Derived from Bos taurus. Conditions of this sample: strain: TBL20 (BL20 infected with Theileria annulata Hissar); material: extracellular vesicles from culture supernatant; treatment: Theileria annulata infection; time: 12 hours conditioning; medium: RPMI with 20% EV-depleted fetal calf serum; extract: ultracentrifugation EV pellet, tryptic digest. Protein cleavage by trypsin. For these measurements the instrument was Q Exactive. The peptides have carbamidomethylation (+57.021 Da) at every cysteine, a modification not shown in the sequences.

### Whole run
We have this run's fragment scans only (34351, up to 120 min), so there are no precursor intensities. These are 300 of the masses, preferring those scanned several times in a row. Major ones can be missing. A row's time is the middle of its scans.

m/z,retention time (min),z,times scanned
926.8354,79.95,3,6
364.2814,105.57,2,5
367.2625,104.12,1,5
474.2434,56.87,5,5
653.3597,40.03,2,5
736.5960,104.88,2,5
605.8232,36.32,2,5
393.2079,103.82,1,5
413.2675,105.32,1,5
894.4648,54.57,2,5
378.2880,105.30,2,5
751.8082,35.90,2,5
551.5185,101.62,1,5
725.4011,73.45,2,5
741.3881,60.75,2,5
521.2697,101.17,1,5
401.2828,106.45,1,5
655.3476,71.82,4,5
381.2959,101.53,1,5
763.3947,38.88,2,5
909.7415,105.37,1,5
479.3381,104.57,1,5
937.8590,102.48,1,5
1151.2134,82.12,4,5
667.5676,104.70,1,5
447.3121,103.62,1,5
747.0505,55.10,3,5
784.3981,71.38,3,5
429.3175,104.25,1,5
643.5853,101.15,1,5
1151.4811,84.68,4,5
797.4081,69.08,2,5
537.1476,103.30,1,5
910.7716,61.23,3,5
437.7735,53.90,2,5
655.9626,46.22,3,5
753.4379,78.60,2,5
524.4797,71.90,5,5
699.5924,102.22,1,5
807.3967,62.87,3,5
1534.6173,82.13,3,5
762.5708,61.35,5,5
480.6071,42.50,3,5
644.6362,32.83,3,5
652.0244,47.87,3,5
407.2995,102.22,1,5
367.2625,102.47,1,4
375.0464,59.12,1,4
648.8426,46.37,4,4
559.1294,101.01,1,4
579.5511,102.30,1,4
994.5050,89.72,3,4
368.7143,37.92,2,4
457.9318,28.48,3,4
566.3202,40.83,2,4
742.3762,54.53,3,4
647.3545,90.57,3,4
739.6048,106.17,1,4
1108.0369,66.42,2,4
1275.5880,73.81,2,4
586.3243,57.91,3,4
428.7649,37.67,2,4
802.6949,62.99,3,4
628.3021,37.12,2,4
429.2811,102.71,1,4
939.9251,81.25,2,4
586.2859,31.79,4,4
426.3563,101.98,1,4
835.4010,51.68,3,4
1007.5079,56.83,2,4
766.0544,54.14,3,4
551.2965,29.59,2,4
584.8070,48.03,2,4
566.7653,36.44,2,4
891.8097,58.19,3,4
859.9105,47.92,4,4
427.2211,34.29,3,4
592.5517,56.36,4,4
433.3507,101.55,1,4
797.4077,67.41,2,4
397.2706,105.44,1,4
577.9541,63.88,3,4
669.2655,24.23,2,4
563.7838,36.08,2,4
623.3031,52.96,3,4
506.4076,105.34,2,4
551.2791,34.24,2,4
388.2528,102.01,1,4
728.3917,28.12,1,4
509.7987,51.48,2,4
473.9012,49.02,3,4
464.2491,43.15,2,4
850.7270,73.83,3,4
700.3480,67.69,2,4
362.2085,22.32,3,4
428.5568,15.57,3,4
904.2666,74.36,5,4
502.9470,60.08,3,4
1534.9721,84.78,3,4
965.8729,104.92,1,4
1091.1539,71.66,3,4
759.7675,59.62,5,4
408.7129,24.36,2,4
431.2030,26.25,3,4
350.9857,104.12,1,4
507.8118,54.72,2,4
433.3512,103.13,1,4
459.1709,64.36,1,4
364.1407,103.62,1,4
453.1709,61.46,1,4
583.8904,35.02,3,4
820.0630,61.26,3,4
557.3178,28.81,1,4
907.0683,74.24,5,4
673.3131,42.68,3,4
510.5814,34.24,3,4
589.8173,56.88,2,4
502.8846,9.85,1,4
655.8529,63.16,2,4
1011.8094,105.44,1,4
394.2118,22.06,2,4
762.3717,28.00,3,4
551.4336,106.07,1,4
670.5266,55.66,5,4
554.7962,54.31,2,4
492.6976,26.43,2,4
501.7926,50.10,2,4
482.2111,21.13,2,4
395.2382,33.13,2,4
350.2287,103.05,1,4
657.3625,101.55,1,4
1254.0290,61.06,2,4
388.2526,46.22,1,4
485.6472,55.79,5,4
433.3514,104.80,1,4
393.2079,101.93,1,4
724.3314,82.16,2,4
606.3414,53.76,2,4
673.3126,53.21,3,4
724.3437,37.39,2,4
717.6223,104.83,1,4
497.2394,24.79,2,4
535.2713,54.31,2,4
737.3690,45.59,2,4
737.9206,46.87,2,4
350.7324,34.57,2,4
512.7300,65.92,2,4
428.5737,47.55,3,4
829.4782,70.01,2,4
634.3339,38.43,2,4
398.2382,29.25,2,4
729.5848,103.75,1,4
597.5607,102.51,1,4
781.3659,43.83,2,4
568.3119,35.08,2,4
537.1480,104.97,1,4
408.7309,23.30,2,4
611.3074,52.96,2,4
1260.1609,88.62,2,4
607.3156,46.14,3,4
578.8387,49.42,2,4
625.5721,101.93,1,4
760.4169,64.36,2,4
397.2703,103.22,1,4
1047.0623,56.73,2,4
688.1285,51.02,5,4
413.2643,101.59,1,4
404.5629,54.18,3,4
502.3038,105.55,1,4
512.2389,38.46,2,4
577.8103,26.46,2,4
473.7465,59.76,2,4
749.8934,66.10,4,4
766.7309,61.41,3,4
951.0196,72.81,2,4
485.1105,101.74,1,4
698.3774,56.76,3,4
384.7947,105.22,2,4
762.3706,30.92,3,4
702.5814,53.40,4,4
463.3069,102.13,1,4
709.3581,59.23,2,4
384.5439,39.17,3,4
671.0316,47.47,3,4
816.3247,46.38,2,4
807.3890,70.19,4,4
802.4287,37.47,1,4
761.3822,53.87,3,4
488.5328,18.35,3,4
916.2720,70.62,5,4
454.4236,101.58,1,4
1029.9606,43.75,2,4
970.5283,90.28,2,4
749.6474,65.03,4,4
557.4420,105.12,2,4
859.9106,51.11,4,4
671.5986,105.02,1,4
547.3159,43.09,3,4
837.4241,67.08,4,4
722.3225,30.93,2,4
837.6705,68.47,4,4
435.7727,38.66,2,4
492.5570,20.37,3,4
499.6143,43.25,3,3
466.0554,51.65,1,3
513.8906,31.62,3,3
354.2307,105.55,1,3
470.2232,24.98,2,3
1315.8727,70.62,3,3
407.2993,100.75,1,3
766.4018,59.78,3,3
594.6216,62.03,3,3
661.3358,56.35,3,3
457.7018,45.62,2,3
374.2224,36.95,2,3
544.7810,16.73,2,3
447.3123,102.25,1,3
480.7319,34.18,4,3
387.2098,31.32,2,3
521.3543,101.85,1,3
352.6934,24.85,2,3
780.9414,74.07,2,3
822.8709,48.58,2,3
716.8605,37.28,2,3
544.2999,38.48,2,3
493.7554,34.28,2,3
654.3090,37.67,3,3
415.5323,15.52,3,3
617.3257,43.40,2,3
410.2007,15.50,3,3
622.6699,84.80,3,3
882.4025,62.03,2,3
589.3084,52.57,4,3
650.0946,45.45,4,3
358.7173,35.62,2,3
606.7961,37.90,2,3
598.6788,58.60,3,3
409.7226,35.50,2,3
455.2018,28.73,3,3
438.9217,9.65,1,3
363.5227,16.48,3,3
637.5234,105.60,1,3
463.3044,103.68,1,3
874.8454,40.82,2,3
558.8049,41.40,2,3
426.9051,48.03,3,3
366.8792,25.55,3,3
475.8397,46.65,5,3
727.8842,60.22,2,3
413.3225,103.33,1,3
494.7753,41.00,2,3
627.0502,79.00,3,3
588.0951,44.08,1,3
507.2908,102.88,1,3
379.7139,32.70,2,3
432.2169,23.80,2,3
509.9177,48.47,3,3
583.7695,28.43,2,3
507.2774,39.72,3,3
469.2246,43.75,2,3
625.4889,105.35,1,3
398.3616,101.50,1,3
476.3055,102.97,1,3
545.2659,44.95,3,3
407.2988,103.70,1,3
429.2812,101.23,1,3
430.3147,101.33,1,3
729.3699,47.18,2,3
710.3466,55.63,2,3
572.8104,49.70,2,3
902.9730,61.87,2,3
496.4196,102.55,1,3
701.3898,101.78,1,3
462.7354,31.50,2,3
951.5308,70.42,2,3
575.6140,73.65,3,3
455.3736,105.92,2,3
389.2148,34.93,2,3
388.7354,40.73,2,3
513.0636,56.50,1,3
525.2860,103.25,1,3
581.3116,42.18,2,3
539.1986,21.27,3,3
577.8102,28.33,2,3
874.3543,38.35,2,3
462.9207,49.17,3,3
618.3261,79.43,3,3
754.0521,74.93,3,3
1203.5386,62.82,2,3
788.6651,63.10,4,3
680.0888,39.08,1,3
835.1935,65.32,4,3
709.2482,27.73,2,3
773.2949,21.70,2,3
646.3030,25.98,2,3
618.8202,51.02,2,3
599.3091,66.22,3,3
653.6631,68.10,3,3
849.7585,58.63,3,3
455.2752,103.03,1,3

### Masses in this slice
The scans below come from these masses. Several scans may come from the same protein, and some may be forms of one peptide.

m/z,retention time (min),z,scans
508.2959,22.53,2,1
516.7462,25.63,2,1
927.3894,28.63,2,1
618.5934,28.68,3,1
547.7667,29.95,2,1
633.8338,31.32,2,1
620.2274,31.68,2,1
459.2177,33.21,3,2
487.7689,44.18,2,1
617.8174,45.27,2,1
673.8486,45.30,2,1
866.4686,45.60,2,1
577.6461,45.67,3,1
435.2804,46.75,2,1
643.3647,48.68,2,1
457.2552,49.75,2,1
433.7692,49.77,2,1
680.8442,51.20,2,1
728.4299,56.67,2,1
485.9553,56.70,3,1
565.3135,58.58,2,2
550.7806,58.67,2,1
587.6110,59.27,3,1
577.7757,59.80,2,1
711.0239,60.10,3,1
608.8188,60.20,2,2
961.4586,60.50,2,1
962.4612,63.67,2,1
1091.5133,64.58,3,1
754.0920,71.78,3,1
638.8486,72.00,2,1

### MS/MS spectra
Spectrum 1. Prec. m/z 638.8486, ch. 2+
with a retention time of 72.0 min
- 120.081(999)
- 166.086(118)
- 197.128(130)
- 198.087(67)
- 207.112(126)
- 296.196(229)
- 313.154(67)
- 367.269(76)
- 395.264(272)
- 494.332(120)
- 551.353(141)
Leading candidate: VPVVVGPTQSFF, probability 0.99
Identified fragments:
| m/z | ion |
|---|---|
| 166.086 | y1 |
| 313.154 | y2 |
| 197.128 | b2 |
| 296.196 | b3 |
| 395.264 | b4 |
| 494.332 | b5 |
| 551.353 | b6 |
| 367.269 | a4 |
| 120.081 | immonium F |

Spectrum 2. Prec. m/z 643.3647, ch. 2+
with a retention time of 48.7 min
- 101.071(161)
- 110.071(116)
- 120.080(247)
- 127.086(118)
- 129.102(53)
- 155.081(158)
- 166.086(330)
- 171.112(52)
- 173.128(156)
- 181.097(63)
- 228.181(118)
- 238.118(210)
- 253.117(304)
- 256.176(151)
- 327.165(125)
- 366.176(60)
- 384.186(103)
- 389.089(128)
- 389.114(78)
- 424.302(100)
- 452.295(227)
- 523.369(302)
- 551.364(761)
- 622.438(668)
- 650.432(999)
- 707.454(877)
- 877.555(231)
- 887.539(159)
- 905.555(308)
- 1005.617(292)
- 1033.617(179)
Leading candidate: RVPVVVGPTQSF, probability 0.99
Identified fragments:
| m/z | ion |
|---|---|
| 166.086 | y1 |
| 253.117 | y2 |
| 256.176 | b2 |
| 452.295 | b4 |
| 551.364 | b5 |
| 650.432 | b6 |
| 707.454 | b7 |
| 905.555 | b9 |
| 1033.617 | b10 |
| 887.539 | b9-H2O |
| 228.181 | a2 |
| 424.302 | a4 |
| 523.369 | a5 |
| 622.438 | a6 |
| 877.555 | a9 |
| 1005.617 | a10 |
| 127.086 | int. GP-CO |
| 155.081 | int. GP |
| 327.165 | int. PTQ |
| 384.186 | int. GPTQ |
| 101.071 | immonium Q |
| 120.080 | immonium F |

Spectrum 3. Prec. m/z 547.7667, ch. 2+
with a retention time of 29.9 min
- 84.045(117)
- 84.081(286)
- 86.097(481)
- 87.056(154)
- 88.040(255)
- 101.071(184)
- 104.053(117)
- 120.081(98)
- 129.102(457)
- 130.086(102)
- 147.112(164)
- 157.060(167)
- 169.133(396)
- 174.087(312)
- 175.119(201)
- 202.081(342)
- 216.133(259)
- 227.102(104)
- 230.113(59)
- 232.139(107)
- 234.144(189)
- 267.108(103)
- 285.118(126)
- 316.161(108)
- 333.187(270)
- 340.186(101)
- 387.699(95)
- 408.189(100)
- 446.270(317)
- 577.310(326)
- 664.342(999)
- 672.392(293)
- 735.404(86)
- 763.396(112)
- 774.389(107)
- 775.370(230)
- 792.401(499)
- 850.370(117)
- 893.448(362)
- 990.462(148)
Leading candidate: NSTQSMLTGR, probability 0.99
Identified fragments:
| m/z | ion |
|---|---|
| 175.119 | y1 |
| 232.139 | y2 |
| 333.187 | y3 |
| 446.270 | y4 |
| 577.310 | y5 |
| 664.342 | y6 |
| 792.401 | y7 |
| 893.448 | y8 |
| 202.081 | b2 |
| 316.161 | y3-NH3 |
| 774.389 | y7-H2O |
| 775.370 | y7-NH3 |
| 387.699 | y7-H2O 2+ |
| 285.118 | b3-H2O |
| 87.056 | a1 |
| 174.087 | a2 |
| 230.113 | int. TQ |
| 84.045 | immonium Q-NH3 |
| 86.097 | immonium L/I |
| 101.071 | immonium Q |
| 104.053 | immonium M |

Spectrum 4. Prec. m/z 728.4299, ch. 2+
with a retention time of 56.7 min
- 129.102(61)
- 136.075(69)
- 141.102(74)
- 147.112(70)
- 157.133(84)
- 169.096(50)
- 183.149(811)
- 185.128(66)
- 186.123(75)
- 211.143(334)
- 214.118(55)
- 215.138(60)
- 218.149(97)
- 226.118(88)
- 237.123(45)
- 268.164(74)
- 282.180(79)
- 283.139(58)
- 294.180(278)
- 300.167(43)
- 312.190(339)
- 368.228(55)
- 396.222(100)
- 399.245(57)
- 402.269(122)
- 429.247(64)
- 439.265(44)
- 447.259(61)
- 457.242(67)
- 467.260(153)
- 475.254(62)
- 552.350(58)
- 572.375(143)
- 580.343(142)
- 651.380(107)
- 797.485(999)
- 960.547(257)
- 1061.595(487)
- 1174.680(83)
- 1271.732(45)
Leading candidate: LAPITYPQGLALAK, probability 0.99
Identified fragments:
| m/z | ion |
|---|---|
| 147.112 | y1 |
| 218.149 | y2 |
| 402.269 | y4 |
| 572.375 | y6 |
| 797.485 | y8 |
| 399.245 | y8 2+ |
| 960.547 | y9 |
| 1061.595 | y10 |
| 1174.680 | y11 |
| 1271.732 | y12 |
| 185.128 | b2 |
| 282.180 | b3 |
| 129.102 | y1-H2O |
| 157.133 | a2 |
| 141.102 | int. AP-CO |
| 169.096 | int. AP |
| 183.149 | int. PI-CO |
| 211.143 | int. PI |
| 215.138 | int. IT |
| 226.118 | int. PQ |
| 283.139 | int. PQG |
| 294.180 | int. PIT-H2O |
| 312.190 | int. PIT |
| 396.222 | int. PQGL |
| 467.260 | int. PQGLA |
| 475.254 | int. PITY |
| 580.343 | int. PQGLAL |
| 136.075 | immonium Y |

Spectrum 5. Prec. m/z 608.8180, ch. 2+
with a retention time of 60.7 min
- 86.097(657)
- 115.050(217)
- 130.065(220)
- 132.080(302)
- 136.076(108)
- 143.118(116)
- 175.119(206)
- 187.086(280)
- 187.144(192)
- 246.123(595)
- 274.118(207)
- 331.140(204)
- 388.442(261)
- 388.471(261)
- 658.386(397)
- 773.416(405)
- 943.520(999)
Leading candidate: SWGIDQIIER, probability 0.99
Identified fragments:
| m/z | ion |
|---|---|
| 175.119 | y1 |
| 658.386 | y5 |
| 773.416 | y6 |
| 943.520 | y8 |
| 274.118 | b2 |
| 331.140 | b3 |
| 246.123 | a2 |
| 86.097 | immonium L/I |

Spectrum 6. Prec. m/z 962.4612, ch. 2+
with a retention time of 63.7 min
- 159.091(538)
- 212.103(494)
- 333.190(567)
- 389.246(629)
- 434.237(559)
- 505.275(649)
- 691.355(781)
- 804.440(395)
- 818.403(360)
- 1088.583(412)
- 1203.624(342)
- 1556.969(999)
Leading candidate: TSTPNGYDNGIIWATWK, probability 0.90
Identified fragments:
| m/z | ion |
|---|---|
| 333.190 | y2 |
| 434.237 | y3 |
| 505.275 | y4 |
| 691.355 | y5 |
| 804.440 | y6 |
| 1088.583 | y9 |
| 1203.624 | y10 |
| 212.103 | int. PN |
| 159.091 | immonium W |

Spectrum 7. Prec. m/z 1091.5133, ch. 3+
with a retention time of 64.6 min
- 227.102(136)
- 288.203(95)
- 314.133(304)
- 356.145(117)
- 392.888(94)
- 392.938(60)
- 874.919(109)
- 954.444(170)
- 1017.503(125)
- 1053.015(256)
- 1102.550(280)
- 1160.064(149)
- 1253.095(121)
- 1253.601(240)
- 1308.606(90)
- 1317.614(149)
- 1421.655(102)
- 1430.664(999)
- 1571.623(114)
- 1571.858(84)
Leading candidate: TDPVPEEGEDVAATIGATETLSEEEREELR, probability 0.90
Identified fragments:
| m/z | ion |
|---|---|
| 288.203 | y2 |
| 874.919 | y15 2+ |
| 1017.503 | y18 2+ |
| 1053.015 | y19 2+ |
| 1102.550 | y20 2+ |
| 1160.064 | y21 2+ |
| 1253.095 | y23 2+ |
| 1317.614 | y24 2+ |
| 1430.664 | y26 2+ |
| 314.133 | b3 |
| 1308.606 | y24-H2O 2+ |
| 1421.655 | y26-H2O 2+ |
| 227.102 | int. PE |
| 356.145 | int. PEE |
| 1253.601 | y23 2+ 13C |

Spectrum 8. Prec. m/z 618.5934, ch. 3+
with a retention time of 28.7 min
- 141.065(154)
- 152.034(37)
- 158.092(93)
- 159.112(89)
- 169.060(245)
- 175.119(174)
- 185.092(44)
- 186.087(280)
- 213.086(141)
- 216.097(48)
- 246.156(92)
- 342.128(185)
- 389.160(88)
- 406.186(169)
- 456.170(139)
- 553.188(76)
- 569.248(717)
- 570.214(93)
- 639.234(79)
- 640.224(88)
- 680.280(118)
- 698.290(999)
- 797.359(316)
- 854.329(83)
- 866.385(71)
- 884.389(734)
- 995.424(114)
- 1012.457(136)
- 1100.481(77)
Leading candidate: ANPDENNSQSVEYCAR, probability 0.99
Identified fragments:
| m/z | ion |
|---|---|
| 175.119 | y1 |
| 246.156 | y2 |
| 406.186 | y3 |
| 569.248 | y4 |
| 698.290 | y5 |
| 797.359 | y6 |
| 884.389 | y7 |
| 1012.457 | y8 |
| 186.087 | b2 |
| 389.160 | y3-NH3 |
| 680.280 | y5-H2O |
| 866.385 | y7-H2O |
| 995.424 | y8-NH3 |
| 169.060 | b2-NH3 |
| 158.092 | a2 |
| 185.092 | int. PD-CO |
| 213.086 | int. PD |
| 216.097 | int. SQ |
| 342.128 | int. PDE |
| 456.170 | int. NPDE |
| 570.214 | int. PDENN |

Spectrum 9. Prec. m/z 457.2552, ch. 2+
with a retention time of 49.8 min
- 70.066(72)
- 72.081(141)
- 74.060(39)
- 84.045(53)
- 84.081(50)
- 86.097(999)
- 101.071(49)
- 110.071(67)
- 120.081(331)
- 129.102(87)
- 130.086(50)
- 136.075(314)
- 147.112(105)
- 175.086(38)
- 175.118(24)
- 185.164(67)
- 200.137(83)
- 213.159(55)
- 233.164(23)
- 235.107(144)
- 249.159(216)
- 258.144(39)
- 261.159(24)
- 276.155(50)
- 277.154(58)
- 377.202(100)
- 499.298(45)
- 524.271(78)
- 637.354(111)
Leading candidate: LYLFTEK, probability 0.99
Identified fragments:
| m/z | ion |
|---|---|
| 147.112 | y1 |
| 276.155 | y2 |
| 377.202 | y3 |
| 524.271 | y4 |
| 637.354 | y5 |
| 277.154 | b2 |
| 129.102 | y1-H2O |
| 130.086 | y1-NH3 |
| 258.144 | y2-H2O |
| 249.159 | a2 |
| 233.164 | int. LF-CO |
| 261.159 | int. LF |
| 74.060 | immonium T |
| 84.045 | immonium E-H2O |
| 84.081 | immonium K-NH3 |
| 86.097 | immonium L/I |
| 120.081 | immonium F |
| 136.075 | immonium Y |

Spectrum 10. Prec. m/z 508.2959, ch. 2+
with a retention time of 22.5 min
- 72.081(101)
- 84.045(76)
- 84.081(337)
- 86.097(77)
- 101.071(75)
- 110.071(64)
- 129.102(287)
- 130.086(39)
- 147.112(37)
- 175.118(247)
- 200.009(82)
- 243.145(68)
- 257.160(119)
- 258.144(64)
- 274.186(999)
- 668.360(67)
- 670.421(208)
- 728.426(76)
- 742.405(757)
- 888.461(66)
Leading candidate: KEKNELVR, probability 0.85 / anything else, probability 0.15
Identified fragments:
| m/z | ion |
|---|---|
| 175.118 | y1 |
| 274.186 | y2 |
| 258.144 | b2 |
| 742.405 | b6 |
| 257.160 | y2-NH3 |
| 243.145 | int. KN |
| 72.081 | immonium V |
| 84.045 | immonium E-H2O |
| 84.081 | immonium K-NH3 |
| 86.097 | immonium L/I |

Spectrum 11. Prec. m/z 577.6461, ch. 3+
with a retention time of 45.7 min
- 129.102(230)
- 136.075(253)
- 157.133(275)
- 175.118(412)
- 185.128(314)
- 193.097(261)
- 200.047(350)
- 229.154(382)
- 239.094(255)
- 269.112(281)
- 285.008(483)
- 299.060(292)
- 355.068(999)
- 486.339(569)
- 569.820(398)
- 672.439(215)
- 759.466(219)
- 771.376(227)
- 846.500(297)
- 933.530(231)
Leading candidate: ALTPSEQASSSSVVVLR, probability 0.90
Identified fragments:
| m/z | ion |
|---|---|
| 175.118 | y1 |
| 486.339 | y4 |
| 672.439 | y6 |
| 759.466 | y7 |
| 846.500 | y8 |
| 933.530 | y9 |
| 185.128 | b2 |
| 157.133 | a2 |

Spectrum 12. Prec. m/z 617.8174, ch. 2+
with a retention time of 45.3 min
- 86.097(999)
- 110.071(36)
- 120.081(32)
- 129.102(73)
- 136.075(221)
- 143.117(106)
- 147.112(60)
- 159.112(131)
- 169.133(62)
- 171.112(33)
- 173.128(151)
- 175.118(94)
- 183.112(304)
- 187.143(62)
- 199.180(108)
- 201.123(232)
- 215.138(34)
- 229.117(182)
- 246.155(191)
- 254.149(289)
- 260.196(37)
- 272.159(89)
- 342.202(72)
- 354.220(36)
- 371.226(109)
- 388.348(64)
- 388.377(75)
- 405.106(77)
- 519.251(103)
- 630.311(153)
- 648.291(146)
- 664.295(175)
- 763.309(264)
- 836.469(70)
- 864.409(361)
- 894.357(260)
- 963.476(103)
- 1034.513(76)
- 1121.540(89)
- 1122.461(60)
Leading candidate: LSAVTVCDELK, probability 0.99
Identified fragments:
| m/z | ion |
|---|---|
| 147.112 | y1 |
| 260.196 | y2 |
| 664.295 | y5 |
| 864.409 | y7 |
| 963.476 | y8 |
| 1034.513 | y9 |
| 1121.540 | y10 |
| 201.123 | b2 |
| 272.159 | b3 |
| 371.226 | b4 |
| 129.102 | y1-H2O |
| 183.112 | b2-H2O |
| 254.149 | b3-H2O |
| 173.128 | a2 |
| 143.117 | int. AV-CO |
| 171.112 | int. AV |
| 405.106 | int. CDE |
| 86.097 | immonium L/I |

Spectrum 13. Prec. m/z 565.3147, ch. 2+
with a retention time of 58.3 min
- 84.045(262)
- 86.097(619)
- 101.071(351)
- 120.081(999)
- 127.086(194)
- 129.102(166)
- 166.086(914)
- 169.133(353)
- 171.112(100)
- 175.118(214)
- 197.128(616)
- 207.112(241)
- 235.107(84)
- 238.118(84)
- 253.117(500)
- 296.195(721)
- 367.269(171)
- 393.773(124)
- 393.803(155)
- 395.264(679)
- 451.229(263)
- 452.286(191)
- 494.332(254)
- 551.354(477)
Compared with scan 1, this peptide measures about 147.07 Da lighter. Recurring here: scan 1's b2, b3, b4, b5, b6 and y1.
Leading candidate: VPVVVGPTQSF, probability 0.99
Identified fragments:
| m/z | ion |
|---|---|
| 166.086 | y1 |
| 253.117 | y2 |
| 197.128 | b2 |
| 296.195 | b3 |
| 395.264 | b4 |
| 494.332 | b5 |
| 551.354 | b6 |
| 235.107 | y2-H2O |
| 169.133 | a2 |
| 367.269 | a4 |
| 452.286 | int. PVVVG |
| 84.045 | immonium Q-NH3 |
| 101.071 | immonium Q |
| 120.081 | immonium F |

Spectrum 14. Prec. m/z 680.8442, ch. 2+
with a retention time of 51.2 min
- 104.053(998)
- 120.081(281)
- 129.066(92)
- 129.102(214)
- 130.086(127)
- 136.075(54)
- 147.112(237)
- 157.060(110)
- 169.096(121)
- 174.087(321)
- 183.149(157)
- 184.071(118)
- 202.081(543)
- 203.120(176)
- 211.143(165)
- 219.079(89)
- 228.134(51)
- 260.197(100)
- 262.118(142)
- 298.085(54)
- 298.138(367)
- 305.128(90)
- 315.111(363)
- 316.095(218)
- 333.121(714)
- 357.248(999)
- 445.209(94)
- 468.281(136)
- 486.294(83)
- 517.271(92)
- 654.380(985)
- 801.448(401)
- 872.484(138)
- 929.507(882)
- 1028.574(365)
Leading candidate: NSMVGAFPAEPLK, probability 0.90
Identified fragments:
| m/z | ion |
|---|---|
| 147.112 | y1 |
| 260.197 | y2 |
| 357.248 | y3 |
| 486.294 | y4 |
| 654.380 | y6 |
| 801.448 | y7 |
| 872.484 | y8 |
| 929.507 | y9 |
| 1028.574 | y10 |
| 202.081 | b2 |
| 333.121 | b3 |
| 129.102 | y1-H2O |
| 130.086 | y1-NH3 |
| 468.281 | y4-H2O |
| 184.071 | b2-H2O |
| 315.111 | b3-H2O |
| 316.095 | b3-NH3 |
| 174.087 | a2 |
| 305.128 | a3 |
| 129.066 | int. GA |
| 169.096 | int. PA |
| 183.149 | int. PL-CO |
| 211.143 | int. PL |
| 219.079 | int. SM |
| 228.134 | int. VGA |
| 298.138 | int. PAE |
| 445.209 | int. FPAE |
| 104.053 | immonium M |
| 120.081 | immonium F |

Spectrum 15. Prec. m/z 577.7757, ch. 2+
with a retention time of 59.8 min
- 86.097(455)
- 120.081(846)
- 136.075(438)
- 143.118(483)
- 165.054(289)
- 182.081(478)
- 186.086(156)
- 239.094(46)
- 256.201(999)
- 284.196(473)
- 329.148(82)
Leading candidate: ANINVENAFY, probability 0.80 / anything else, probability 0.20
Identified fragments:
| m/z | ion |
|---|---|
| 182.081 | y1 |
| 329.148 | y2 |
| 186.086 | b2 |
| 86.097 | immonium L/I |
| 120.081 | immonium F |
| 136.075 | immonium Y |

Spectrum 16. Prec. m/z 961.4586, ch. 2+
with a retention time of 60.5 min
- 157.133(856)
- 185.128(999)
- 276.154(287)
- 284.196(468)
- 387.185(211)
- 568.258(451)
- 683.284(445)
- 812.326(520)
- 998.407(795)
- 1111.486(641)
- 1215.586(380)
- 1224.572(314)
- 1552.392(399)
Leading candidate: AIVANNDLLWEDYEEK, probability 0.99
Identified fragments:
| m/z | ion |
|---|---|
| 276.154 | y2 |
| 568.258 | y4 |
| 683.284 | y5 |
| 812.326 | y6 |
| 998.407 | y7 |
| 1111.486 | y8 |
| 1224.572 | y9 |
| 185.128 | b2 |
| 284.196 | b3 |
| 387.185 | y3-H2O |
| 157.133 | a2 |

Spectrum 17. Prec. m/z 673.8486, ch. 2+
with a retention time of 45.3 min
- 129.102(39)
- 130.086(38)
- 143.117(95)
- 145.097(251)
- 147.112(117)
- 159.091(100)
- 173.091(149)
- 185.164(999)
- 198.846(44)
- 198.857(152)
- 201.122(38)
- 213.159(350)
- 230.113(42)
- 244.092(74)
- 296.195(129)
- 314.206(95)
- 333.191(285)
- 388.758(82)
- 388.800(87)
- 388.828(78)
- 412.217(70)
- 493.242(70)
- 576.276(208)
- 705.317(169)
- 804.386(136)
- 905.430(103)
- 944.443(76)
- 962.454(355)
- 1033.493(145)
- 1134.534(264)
Leading candidate: LVTAGTVENEWK, probability 0.99
Identified fragments:
| m/z | ion |
|---|---|
| 147.112 | y1 |
| 333.191 | y2 |
| 576.276 | y4 |
| 705.317 | y5 |
| 804.386 | y6 |
| 905.430 | y7 |
| 962.454 | y8 |
| 1033.493 | y9 |
| 1134.534 | y10 |
| 213.159 | b2 |
| 314.206 | b3 |
| 129.102 | y1-H2O |
| 130.086 | y1-NH3 |
| 944.443 | y8-H2O |
| 296.195 | b3-H2O |
| 185.164 | a2 |
| 145.097 | int. TA-CO |
| 173.091 | int. TA |
| 201.122 | int. VT |
| 230.113 | int. TAG |
| 244.092 | int. EN |
| 159.091 | immonium W |

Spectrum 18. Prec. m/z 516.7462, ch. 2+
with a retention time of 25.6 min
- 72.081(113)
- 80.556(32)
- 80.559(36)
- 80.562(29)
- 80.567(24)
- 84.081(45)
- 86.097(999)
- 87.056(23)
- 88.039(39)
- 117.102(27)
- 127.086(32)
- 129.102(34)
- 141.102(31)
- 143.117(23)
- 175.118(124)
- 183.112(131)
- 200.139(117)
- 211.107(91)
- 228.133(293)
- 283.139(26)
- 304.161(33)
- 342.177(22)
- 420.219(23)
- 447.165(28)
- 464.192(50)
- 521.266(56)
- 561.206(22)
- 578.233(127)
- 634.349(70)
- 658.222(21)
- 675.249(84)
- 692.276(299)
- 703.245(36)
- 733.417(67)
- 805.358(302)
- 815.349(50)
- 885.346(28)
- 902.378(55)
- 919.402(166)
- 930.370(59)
Leading candidate: ININNCER, probability 0.99
Identified fragments:
| m/z | ion |
|---|---|
| 175.118 | y1 |
| 304.161 | y2 |
| 464.192 | y3 |
| 578.233 | y4 |
| 692.276 | y5 |
| 805.358 | y6 |
| 919.402 | y7 |
| 228.133 | b2 |
| 447.165 | y3-NH3 |
| 561.206 | y4-NH3 |
| 675.249 | y5-NH3 |
| 902.378 | y7-NH3 |
| 211.107 | b2-NH3 |
| 200.139 | a2 |
| 342.177 | int. NIN |
| 86.097 | immonium L/I |
| 87.056 | immonium N |

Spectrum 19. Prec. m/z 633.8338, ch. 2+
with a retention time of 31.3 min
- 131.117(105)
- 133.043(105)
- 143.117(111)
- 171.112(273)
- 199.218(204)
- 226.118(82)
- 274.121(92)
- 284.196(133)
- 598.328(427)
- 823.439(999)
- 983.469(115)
Leading candidate: AVLCPQPTRPQ, probability 0.90
Identified fragments:
| m/z | ion |
|---|---|
| 598.328 | y5 |
| 823.439 | y7 |
| 983.469 | y8 |
| 171.112 | b2 |
| 284.196 | b3 |
| 226.118 | y2-H2O |
| 143.117 | a2 |
| 274.121 | int. LC |
| 133.043 | immonium C(cam) |

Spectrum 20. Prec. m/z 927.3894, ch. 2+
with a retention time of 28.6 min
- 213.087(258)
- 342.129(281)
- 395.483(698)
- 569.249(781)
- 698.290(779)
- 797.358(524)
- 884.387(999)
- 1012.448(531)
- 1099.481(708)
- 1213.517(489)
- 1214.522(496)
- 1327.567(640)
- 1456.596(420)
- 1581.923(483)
The same neutral mass as scan 8, in a different charge state and at about the same time. The peaks in common include that scan's y4, y5, y6, y7 and y8.
Leading candidate: ANPDENNSQSVEYCAR, probability 0.99
Identified fragments:
| m/z | ion |
|---|---|
| 569.249 | y4 |
| 698.290 | y5 |
| 797.358 | y6 |
| 884.387 | y7 |
| 1012.448 | y8 |
| 1099.481 | y9 |
| 1213.517 | y10 |
| 1327.567 | y11 |
| 1456.596 | y12 |
| 213.087 | int. PD |
| 342.129 | int. PDE |
| 1214.522 | y10 13C |

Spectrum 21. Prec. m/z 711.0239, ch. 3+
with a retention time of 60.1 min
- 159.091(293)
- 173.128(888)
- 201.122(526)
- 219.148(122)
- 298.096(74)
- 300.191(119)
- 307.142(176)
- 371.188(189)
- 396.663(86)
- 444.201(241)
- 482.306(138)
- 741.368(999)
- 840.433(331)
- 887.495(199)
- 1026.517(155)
Leading candidate: TVVFDTGSANLWVPSIHCK, probability 0.90
Identified fragments:
| m/z | ion |
|---|---|
| 307.142 | y2 |
| 444.201 | y3 |
| 741.368 | y6 |
| 371.188 | y6 2+ |
| 840.433 | y7 |
| 1026.517 | y8 |
| 201.122 | b2 |
| 300.191 | b3 |
| 173.128 | a2 |
| 298.096 | int. HC |
| 159.091 | immonium W |

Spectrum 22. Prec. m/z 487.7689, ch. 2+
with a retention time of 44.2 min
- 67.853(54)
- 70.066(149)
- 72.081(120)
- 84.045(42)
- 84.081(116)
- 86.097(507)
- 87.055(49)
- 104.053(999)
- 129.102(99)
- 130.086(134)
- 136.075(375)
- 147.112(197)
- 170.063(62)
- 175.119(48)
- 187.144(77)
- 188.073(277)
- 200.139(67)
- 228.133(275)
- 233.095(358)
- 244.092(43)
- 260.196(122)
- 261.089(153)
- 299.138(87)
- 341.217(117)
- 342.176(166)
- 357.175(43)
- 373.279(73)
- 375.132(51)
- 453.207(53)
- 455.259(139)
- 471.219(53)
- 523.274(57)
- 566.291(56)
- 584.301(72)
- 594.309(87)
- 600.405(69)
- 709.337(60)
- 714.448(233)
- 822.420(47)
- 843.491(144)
Leading candidate: MENLNLIK, probability 0.99
Identified fragments:
| m/z | ion |
|---|---|
| 147.112 | y1 |
| 260.196 | y2 |
| 373.279 | y3 |
| 600.405 | y5 |
| 714.448 | y6 |
| 843.491 | y7 |
| 261.089 | b2 |
| 375.132 | b3 |
| 129.102 | y1-H2O |
| 130.086 | y1-NH3 |
| 233.095 | a2 |
| 200.139 | int. NL-CO |
| 228.133 | int. NL |
| 244.092 | int. EN |
| 341.217 | int. LNL |
| 342.176 | int. NLN |
| 357.175 | int. ENL |
| 455.259 | int. NLNL |
| 471.219 | int. ENLN |
| 84.045 | immonium E-H2O |
| 84.081 | immonium K-NH3 |
| 86.097 | immonium L/I |
| 87.055 | immonium N |
| 104.053 | immonium M |

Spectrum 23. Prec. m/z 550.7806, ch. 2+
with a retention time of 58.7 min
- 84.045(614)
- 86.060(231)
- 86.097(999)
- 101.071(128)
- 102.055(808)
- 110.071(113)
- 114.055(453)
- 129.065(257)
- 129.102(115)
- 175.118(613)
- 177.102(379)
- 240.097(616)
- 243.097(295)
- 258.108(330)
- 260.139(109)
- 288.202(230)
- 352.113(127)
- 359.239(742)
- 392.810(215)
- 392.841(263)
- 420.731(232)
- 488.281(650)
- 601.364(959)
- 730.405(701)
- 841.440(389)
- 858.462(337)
Leading candidate: [+42.0106]-AEQELEALR, probability 0.99
Identified fragments:
| m/z | ion |
|---|---|
| 175.118 | y1 |
| 288.202 | y2 |
| 359.239 | y3 |
| 488.281 | y4 |
| 601.364 | y5 |
| 730.405 | y6 |
| 858.462 | y7 |
| 114.055 | b1 |
| 243.097 | b2 |
| 841.440 | y7-NH3 |
| 420.731 | y7-H2O 2+ |
| 86.060 | a1 |
| 240.097 | int. EQ-H2O |
| 258.108 | int. EQ |
| 84.045 | immonium E-H2O |
| 86.097 | immonium L/I |
| 101.071 | immonium Q |
| 102.055 | immonium E |

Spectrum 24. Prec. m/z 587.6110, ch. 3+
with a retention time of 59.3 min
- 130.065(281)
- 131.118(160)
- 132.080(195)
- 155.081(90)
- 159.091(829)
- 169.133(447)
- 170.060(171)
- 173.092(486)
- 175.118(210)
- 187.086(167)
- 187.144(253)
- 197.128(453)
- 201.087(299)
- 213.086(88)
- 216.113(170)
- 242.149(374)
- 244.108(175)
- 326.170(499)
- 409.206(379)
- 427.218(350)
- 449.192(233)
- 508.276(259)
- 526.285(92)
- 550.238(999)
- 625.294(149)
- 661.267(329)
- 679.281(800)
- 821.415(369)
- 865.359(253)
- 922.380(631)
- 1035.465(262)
Leading candidate: AEPVETVLGWETCNR, probability 0.99
Identified fragments:
| m/z | ion |
|---|---|
| 175.118 | y1 |
| 449.192 | y3 |
| 550.238 | y4 |
| 679.281 | y5 |
| 865.359 | y6 |
| 922.380 | y7 |
| 1035.465 | y8 |
| 201.087 | b2 |
| 661.267 | y5-H2O |
| 173.092 | a2 |
| 169.133 | int. PV-CO |
| 197.128 | int. PV |
| 216.113 | int. GW-CO |
| 244.108 | int. GW |
| 326.170 | int. EPV |
| 427.218 | int. PVET |
| 526.285 | int. PVETV |
| 159.091 | immonium W |

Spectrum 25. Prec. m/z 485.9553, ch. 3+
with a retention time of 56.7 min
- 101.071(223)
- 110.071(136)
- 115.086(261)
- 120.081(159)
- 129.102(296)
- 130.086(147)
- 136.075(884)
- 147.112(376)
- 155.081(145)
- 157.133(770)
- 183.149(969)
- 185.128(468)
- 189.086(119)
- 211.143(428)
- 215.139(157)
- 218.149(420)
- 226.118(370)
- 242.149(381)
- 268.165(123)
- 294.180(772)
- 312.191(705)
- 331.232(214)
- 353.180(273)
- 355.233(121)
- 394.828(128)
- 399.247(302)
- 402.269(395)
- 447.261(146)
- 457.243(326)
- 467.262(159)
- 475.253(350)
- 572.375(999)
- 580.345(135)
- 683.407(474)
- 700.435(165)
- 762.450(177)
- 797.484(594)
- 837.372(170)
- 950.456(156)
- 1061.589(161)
Same neutral mass as scan 4, at another charge and at about the same time. The peaks in common include scan 4's b2, y1, y2, y4, y6, y8, y8 2+ and y10.
Leading candidate: LAPITYPQGLALAK, probability 0.99
Identified fragments:
| m/z | ion |
|---|---|
| 147.112 | y1 |
| 218.149 | y2 |
| 331.232 | y3 |
| 402.269 | y4 |
| 572.375 | y6 |
| 700.435 | y7 |
| 797.484 | y8 |
| 399.247 | y8 2+ |
| 1061.589 | y10 |
| 185.128 | b2 |
| 129.102 | y1-H2O |
| 130.086 | y1-NH3 |
| 683.407 | y7-NH3 |
| 157.133 | a2 |
| 183.149 | int. PI-CO |
| 211.143 | int. PI |
| 215.139 | int. IT |
| 226.118 | int. PQ |
| 242.149 | int. GLA |
| 294.180 | int. PIT-H2O |
| 312.191 | int. PIT |
| 355.233 | int. GLAL |
| 467.262 | int. PQGLA |
| 475.253 | int. PITY |
| 580.345 | int. PQGLAL |
| 101.071 | immonium Q |
| 136.075 | immonium Y |

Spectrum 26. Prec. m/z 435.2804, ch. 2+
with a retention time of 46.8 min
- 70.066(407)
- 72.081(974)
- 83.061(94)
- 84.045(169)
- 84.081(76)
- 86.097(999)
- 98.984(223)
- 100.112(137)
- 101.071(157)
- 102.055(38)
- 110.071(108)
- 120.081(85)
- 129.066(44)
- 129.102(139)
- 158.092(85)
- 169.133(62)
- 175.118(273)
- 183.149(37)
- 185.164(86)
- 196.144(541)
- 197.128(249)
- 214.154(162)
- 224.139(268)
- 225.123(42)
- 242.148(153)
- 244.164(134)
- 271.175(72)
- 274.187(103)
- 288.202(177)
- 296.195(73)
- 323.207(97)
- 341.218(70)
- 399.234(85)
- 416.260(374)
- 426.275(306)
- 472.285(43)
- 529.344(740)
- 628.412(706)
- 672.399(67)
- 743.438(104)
Leading candidate: QLVLQLR, probability 0.99
Identified fragments:
| m/z | ion |
|---|---|
| 175.118 | y1 |
| 288.202 | y2 |
| 416.260 | y3 |
| 529.344 | y4 |
| 628.412 | y5 |
| 242.148 | b2 |
| 341.218 | b3 |
| 158.092 | y1-NH3 |
| 271.175 | y2-NH3 |
| 399.234 | y3-NH3 |
| 224.139 | b2-H2O |
| 225.123 | b2-NH3 |
| 323.207 | b3-H2O |
| 101.071 | a1 |
| 214.154 | a2 |
| 426.275 | parent-H2O 2+ |
| 72.081 | immonium V |
| 84.045 | immonium Q-NH3 |
| 86.097 | immonium L/I |

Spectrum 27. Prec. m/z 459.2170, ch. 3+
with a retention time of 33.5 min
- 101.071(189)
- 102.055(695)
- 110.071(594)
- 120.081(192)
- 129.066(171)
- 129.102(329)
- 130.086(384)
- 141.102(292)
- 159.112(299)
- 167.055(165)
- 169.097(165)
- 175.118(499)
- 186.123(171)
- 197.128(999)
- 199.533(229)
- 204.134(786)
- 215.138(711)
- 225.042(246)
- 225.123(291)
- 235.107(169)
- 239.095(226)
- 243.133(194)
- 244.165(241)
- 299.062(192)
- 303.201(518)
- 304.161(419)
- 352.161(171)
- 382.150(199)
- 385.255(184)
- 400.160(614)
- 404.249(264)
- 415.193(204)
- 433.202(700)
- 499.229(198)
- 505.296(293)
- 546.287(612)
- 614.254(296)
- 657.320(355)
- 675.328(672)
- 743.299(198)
Leading candidate: unidentified

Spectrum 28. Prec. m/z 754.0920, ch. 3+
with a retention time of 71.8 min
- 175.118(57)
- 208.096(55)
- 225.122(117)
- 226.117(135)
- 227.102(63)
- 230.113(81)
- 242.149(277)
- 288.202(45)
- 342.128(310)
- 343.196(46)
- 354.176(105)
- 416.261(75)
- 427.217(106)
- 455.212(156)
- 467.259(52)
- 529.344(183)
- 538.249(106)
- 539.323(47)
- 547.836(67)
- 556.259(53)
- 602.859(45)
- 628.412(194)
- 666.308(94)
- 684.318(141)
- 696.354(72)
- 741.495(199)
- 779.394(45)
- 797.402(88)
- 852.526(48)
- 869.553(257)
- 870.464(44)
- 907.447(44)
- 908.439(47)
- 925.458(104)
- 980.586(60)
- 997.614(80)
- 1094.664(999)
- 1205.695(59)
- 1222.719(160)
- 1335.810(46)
Compared with scan 26, the neutral mass is about 1390.71 Da heavier. Recurring here: scan 26's y1, y2, y3, y4 and y5.
Leading candidate: LQPEDITQIQPQQLVLQLR, probability 0.99
Identified fragments:
| m/z | ion |
|---|---|
| 175.118 | y1 |
| 288.202 | y2 |
| 416.261 | y3 |
| 529.344 | y4 |
| 628.412 | y5 |
| 741.495 | y6 |
| 869.553 | y7 |
| 997.614 | y8 |
| 1094.664 | y9 |
| 547.836 | y9 2+ |
| 1222.719 | y10 |
| 1335.810 | y11 |
| 242.149 | b2 |
| 696.354 | b6 |
| 797.402 | b7 |
| 925.458 | b8 |
| 852.526 | y7-NH3 |
| 980.586 | y8-NH3 |
| 539.323 | y9-NH3 2+ |
| 1205.695 | y10-NH3 |
| 225.122 | b2-NH3 |
| 779.394 | b7-H2O |
| 907.447 | b8-H2O |
| 908.439 | b8-NH3 |
| 226.117 | int. QP |
| 227.102 | int. PE |
| 230.113 | int. TQ |
| 342.128 | int. PED |
| 343.196 | int. ITQ |
| 354.176 | int. QPQ |
| 455.212 | int. PEDI |
| 467.259 | int. QIQP |
| 556.259 | int. PEDIT |
| 684.318 | int. PEDITQ |

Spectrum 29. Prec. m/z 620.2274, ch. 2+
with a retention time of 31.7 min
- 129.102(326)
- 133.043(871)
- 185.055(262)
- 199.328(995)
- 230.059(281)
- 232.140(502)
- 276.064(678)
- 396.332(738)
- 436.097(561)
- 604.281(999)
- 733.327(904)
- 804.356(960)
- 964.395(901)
Leading candidate: CDCAEGWEGR, probability 0.99
Identified fragments:
| m/z | ion |
|---|---|
| 232.140 | y2 |
| 604.281 | y5 |
| 733.327 | y6 |
| 804.356 | y7 |
| 964.395 | y8 |
| 276.064 | b2 |
| 436.097 | b3 |
| 133.043 | a1 |

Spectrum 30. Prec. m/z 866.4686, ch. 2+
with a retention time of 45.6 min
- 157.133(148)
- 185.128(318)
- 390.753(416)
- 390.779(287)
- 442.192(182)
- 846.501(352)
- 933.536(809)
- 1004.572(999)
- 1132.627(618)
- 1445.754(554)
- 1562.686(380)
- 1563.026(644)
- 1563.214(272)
Leading candidate: ALTPSEQASSSSVVVLR isolated at M+1, probability 0.90
Identified fragments:
| m/z | ion |
|---|---|
| 846.501 | y8 |
| 933.536 | y9 |
| 1004.572 | y10 |
| 1132.627 | y11 |
| 1445.754 | y14 |
| 185.128 | b2 |
| 157.133 | a2 |
| 442.192 | int. PSEQ |

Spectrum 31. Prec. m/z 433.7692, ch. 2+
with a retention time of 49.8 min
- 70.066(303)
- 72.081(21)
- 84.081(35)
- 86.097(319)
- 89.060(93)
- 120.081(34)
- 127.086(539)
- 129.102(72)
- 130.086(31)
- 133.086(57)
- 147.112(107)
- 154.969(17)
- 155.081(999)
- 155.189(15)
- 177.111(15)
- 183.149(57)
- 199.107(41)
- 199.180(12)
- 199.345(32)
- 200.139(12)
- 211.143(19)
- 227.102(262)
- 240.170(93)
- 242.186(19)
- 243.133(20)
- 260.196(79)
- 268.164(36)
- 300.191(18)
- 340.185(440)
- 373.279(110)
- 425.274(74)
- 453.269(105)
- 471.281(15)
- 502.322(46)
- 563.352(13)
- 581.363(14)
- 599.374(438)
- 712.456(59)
Leading candidate: GPIPELLK, probability 0.99
Identified fragments:
| m/z | ion |
|---|---|
| 147.112 | y1 |
| 260.196 | y2 |
| 373.279 | y3 |
| 502.322 | y4 |
| 599.374 | y5 |
| 300.191 | y5 2+ |
| 712.456 | y6 |
| 155.081 | b2 |
| 268.164 | b3 |
| 129.102 | y1-H2O |
| 130.086 | y1-NH3 |
| 242.186 | y2-H2O |
| 581.363 | y5-H2O |
| 127.086 | a2 |
| 240.170 | a3 |
| 183.149 | int. PI-CO |
| 199.107 | int. PE-CO |
| 211.143 | int. PI |
| 227.102 | int. PE |
| 243.133 | int. EL |
| 340.185 | int. IPE |
| 453.269 | int. IPEL |
| 70.066 | immonium P |
| 84.081 | immonium K-NH3 |
| 86.097 | immonium L/I |

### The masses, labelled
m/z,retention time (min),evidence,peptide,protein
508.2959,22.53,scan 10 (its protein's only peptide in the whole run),KEKNELVR,DNAJC21 (rests on one peptide)
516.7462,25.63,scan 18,ININNCER,MS4A1
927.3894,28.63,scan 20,ANPDENNSQSVEYCAR,MS4A1
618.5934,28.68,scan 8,ANPDENNSQSVEYCAR,MS4A1
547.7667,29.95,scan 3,NSTQSMLTGR,MS4A1
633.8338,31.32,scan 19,AVLCPQPTRPQ,RAC2
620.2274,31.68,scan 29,CDCAEGWEGR,PROC
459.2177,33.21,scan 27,not assigned,-
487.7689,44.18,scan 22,MENLNLIK,MS4A1
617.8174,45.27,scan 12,LSAVTVCDELK,LARS1
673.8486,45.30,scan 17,LVTAGTVENEWK,MS4A1
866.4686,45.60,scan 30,ALTPSEQASSSSVVVLR isolated at M+1,BIN2
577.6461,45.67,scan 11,ALTPSEQASSSSVVVLR,BIN2
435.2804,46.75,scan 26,QLVLQLR,ITGB1
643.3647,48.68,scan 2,RVPVVVGPTQSF,MS4A1
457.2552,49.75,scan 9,LYLFTEK,TPMT
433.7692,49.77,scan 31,GPIPELLK,CTSD
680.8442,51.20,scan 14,NSMVGAFPAEPLK,MS4A1
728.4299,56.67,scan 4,LAPITYPQGLALAK,RAC2
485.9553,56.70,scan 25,LAPITYPQGLALAK,RAC2
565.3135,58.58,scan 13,VPVVVGPTQSF,MS4A1
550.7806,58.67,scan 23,[+42.0106]-AEQELEALR,PDCD5
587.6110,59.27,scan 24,AEPVETVLGWETCNR,PLSCR3
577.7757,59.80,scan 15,ANINVENAFY (uncertain),"RAB8A, if the peptide is right"
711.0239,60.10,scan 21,TVVFDTGSANLWVPSIHCK,CTSD
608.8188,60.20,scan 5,SWGIDQIIER,TPMT
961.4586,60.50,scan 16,AIVANNDLLWEDYEEK,BIN2
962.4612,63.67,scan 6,TSTPNGYDNGIIWATWK,FGG
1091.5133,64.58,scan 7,TDPVPEEGEDVAATIGATETLSEEEREELR,TPD52
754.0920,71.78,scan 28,LQPEDITQIQPQQLVLQLR,ITGB1
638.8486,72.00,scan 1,VPVVVGPTQSFF,MS4A1

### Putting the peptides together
- Scans 1, 2, 3, 8, 13, 14, 17, 18, 20 and 22: 9 peptides of Membrane spanning 4-domains A1 (MS4A1, F1MKC6). These scans cover residues 6-18, 33-45, 107-116, 149-156, 162-185 and 206-217 of its 303 residues.
- Scans 4, 19 and 25: 2 peptides of Ras-related C3 botulinum toxin substrate 2 (RAC2, Q9TU25). These scans cover residues 134-147 and 175-185 of its 192 residues.
- Scans 5 and 9: 2 peptides of Thiopurine S-methyltransferase (TPMT, Q17QQ2). These scans cover residues 229-245 of its 245 residues.
- Scans 11, 16 and 30: 2 peptides of Bridging integrator 2 (BIN2, A4FUG5). These scans cover residues 101-116 and 374-390 of its 519 residues.
- Scans 21 and 31: 2 peptides of Cathepsin D (CTSD, P80209). These scans cover residues 45-52 and 73-91 of its 390 residues.
- Scans 26 and 28: 2 peptides of Integrin beta-1 (ITGB1, P53712). These scans cover residues 106-124 of its 798 residues.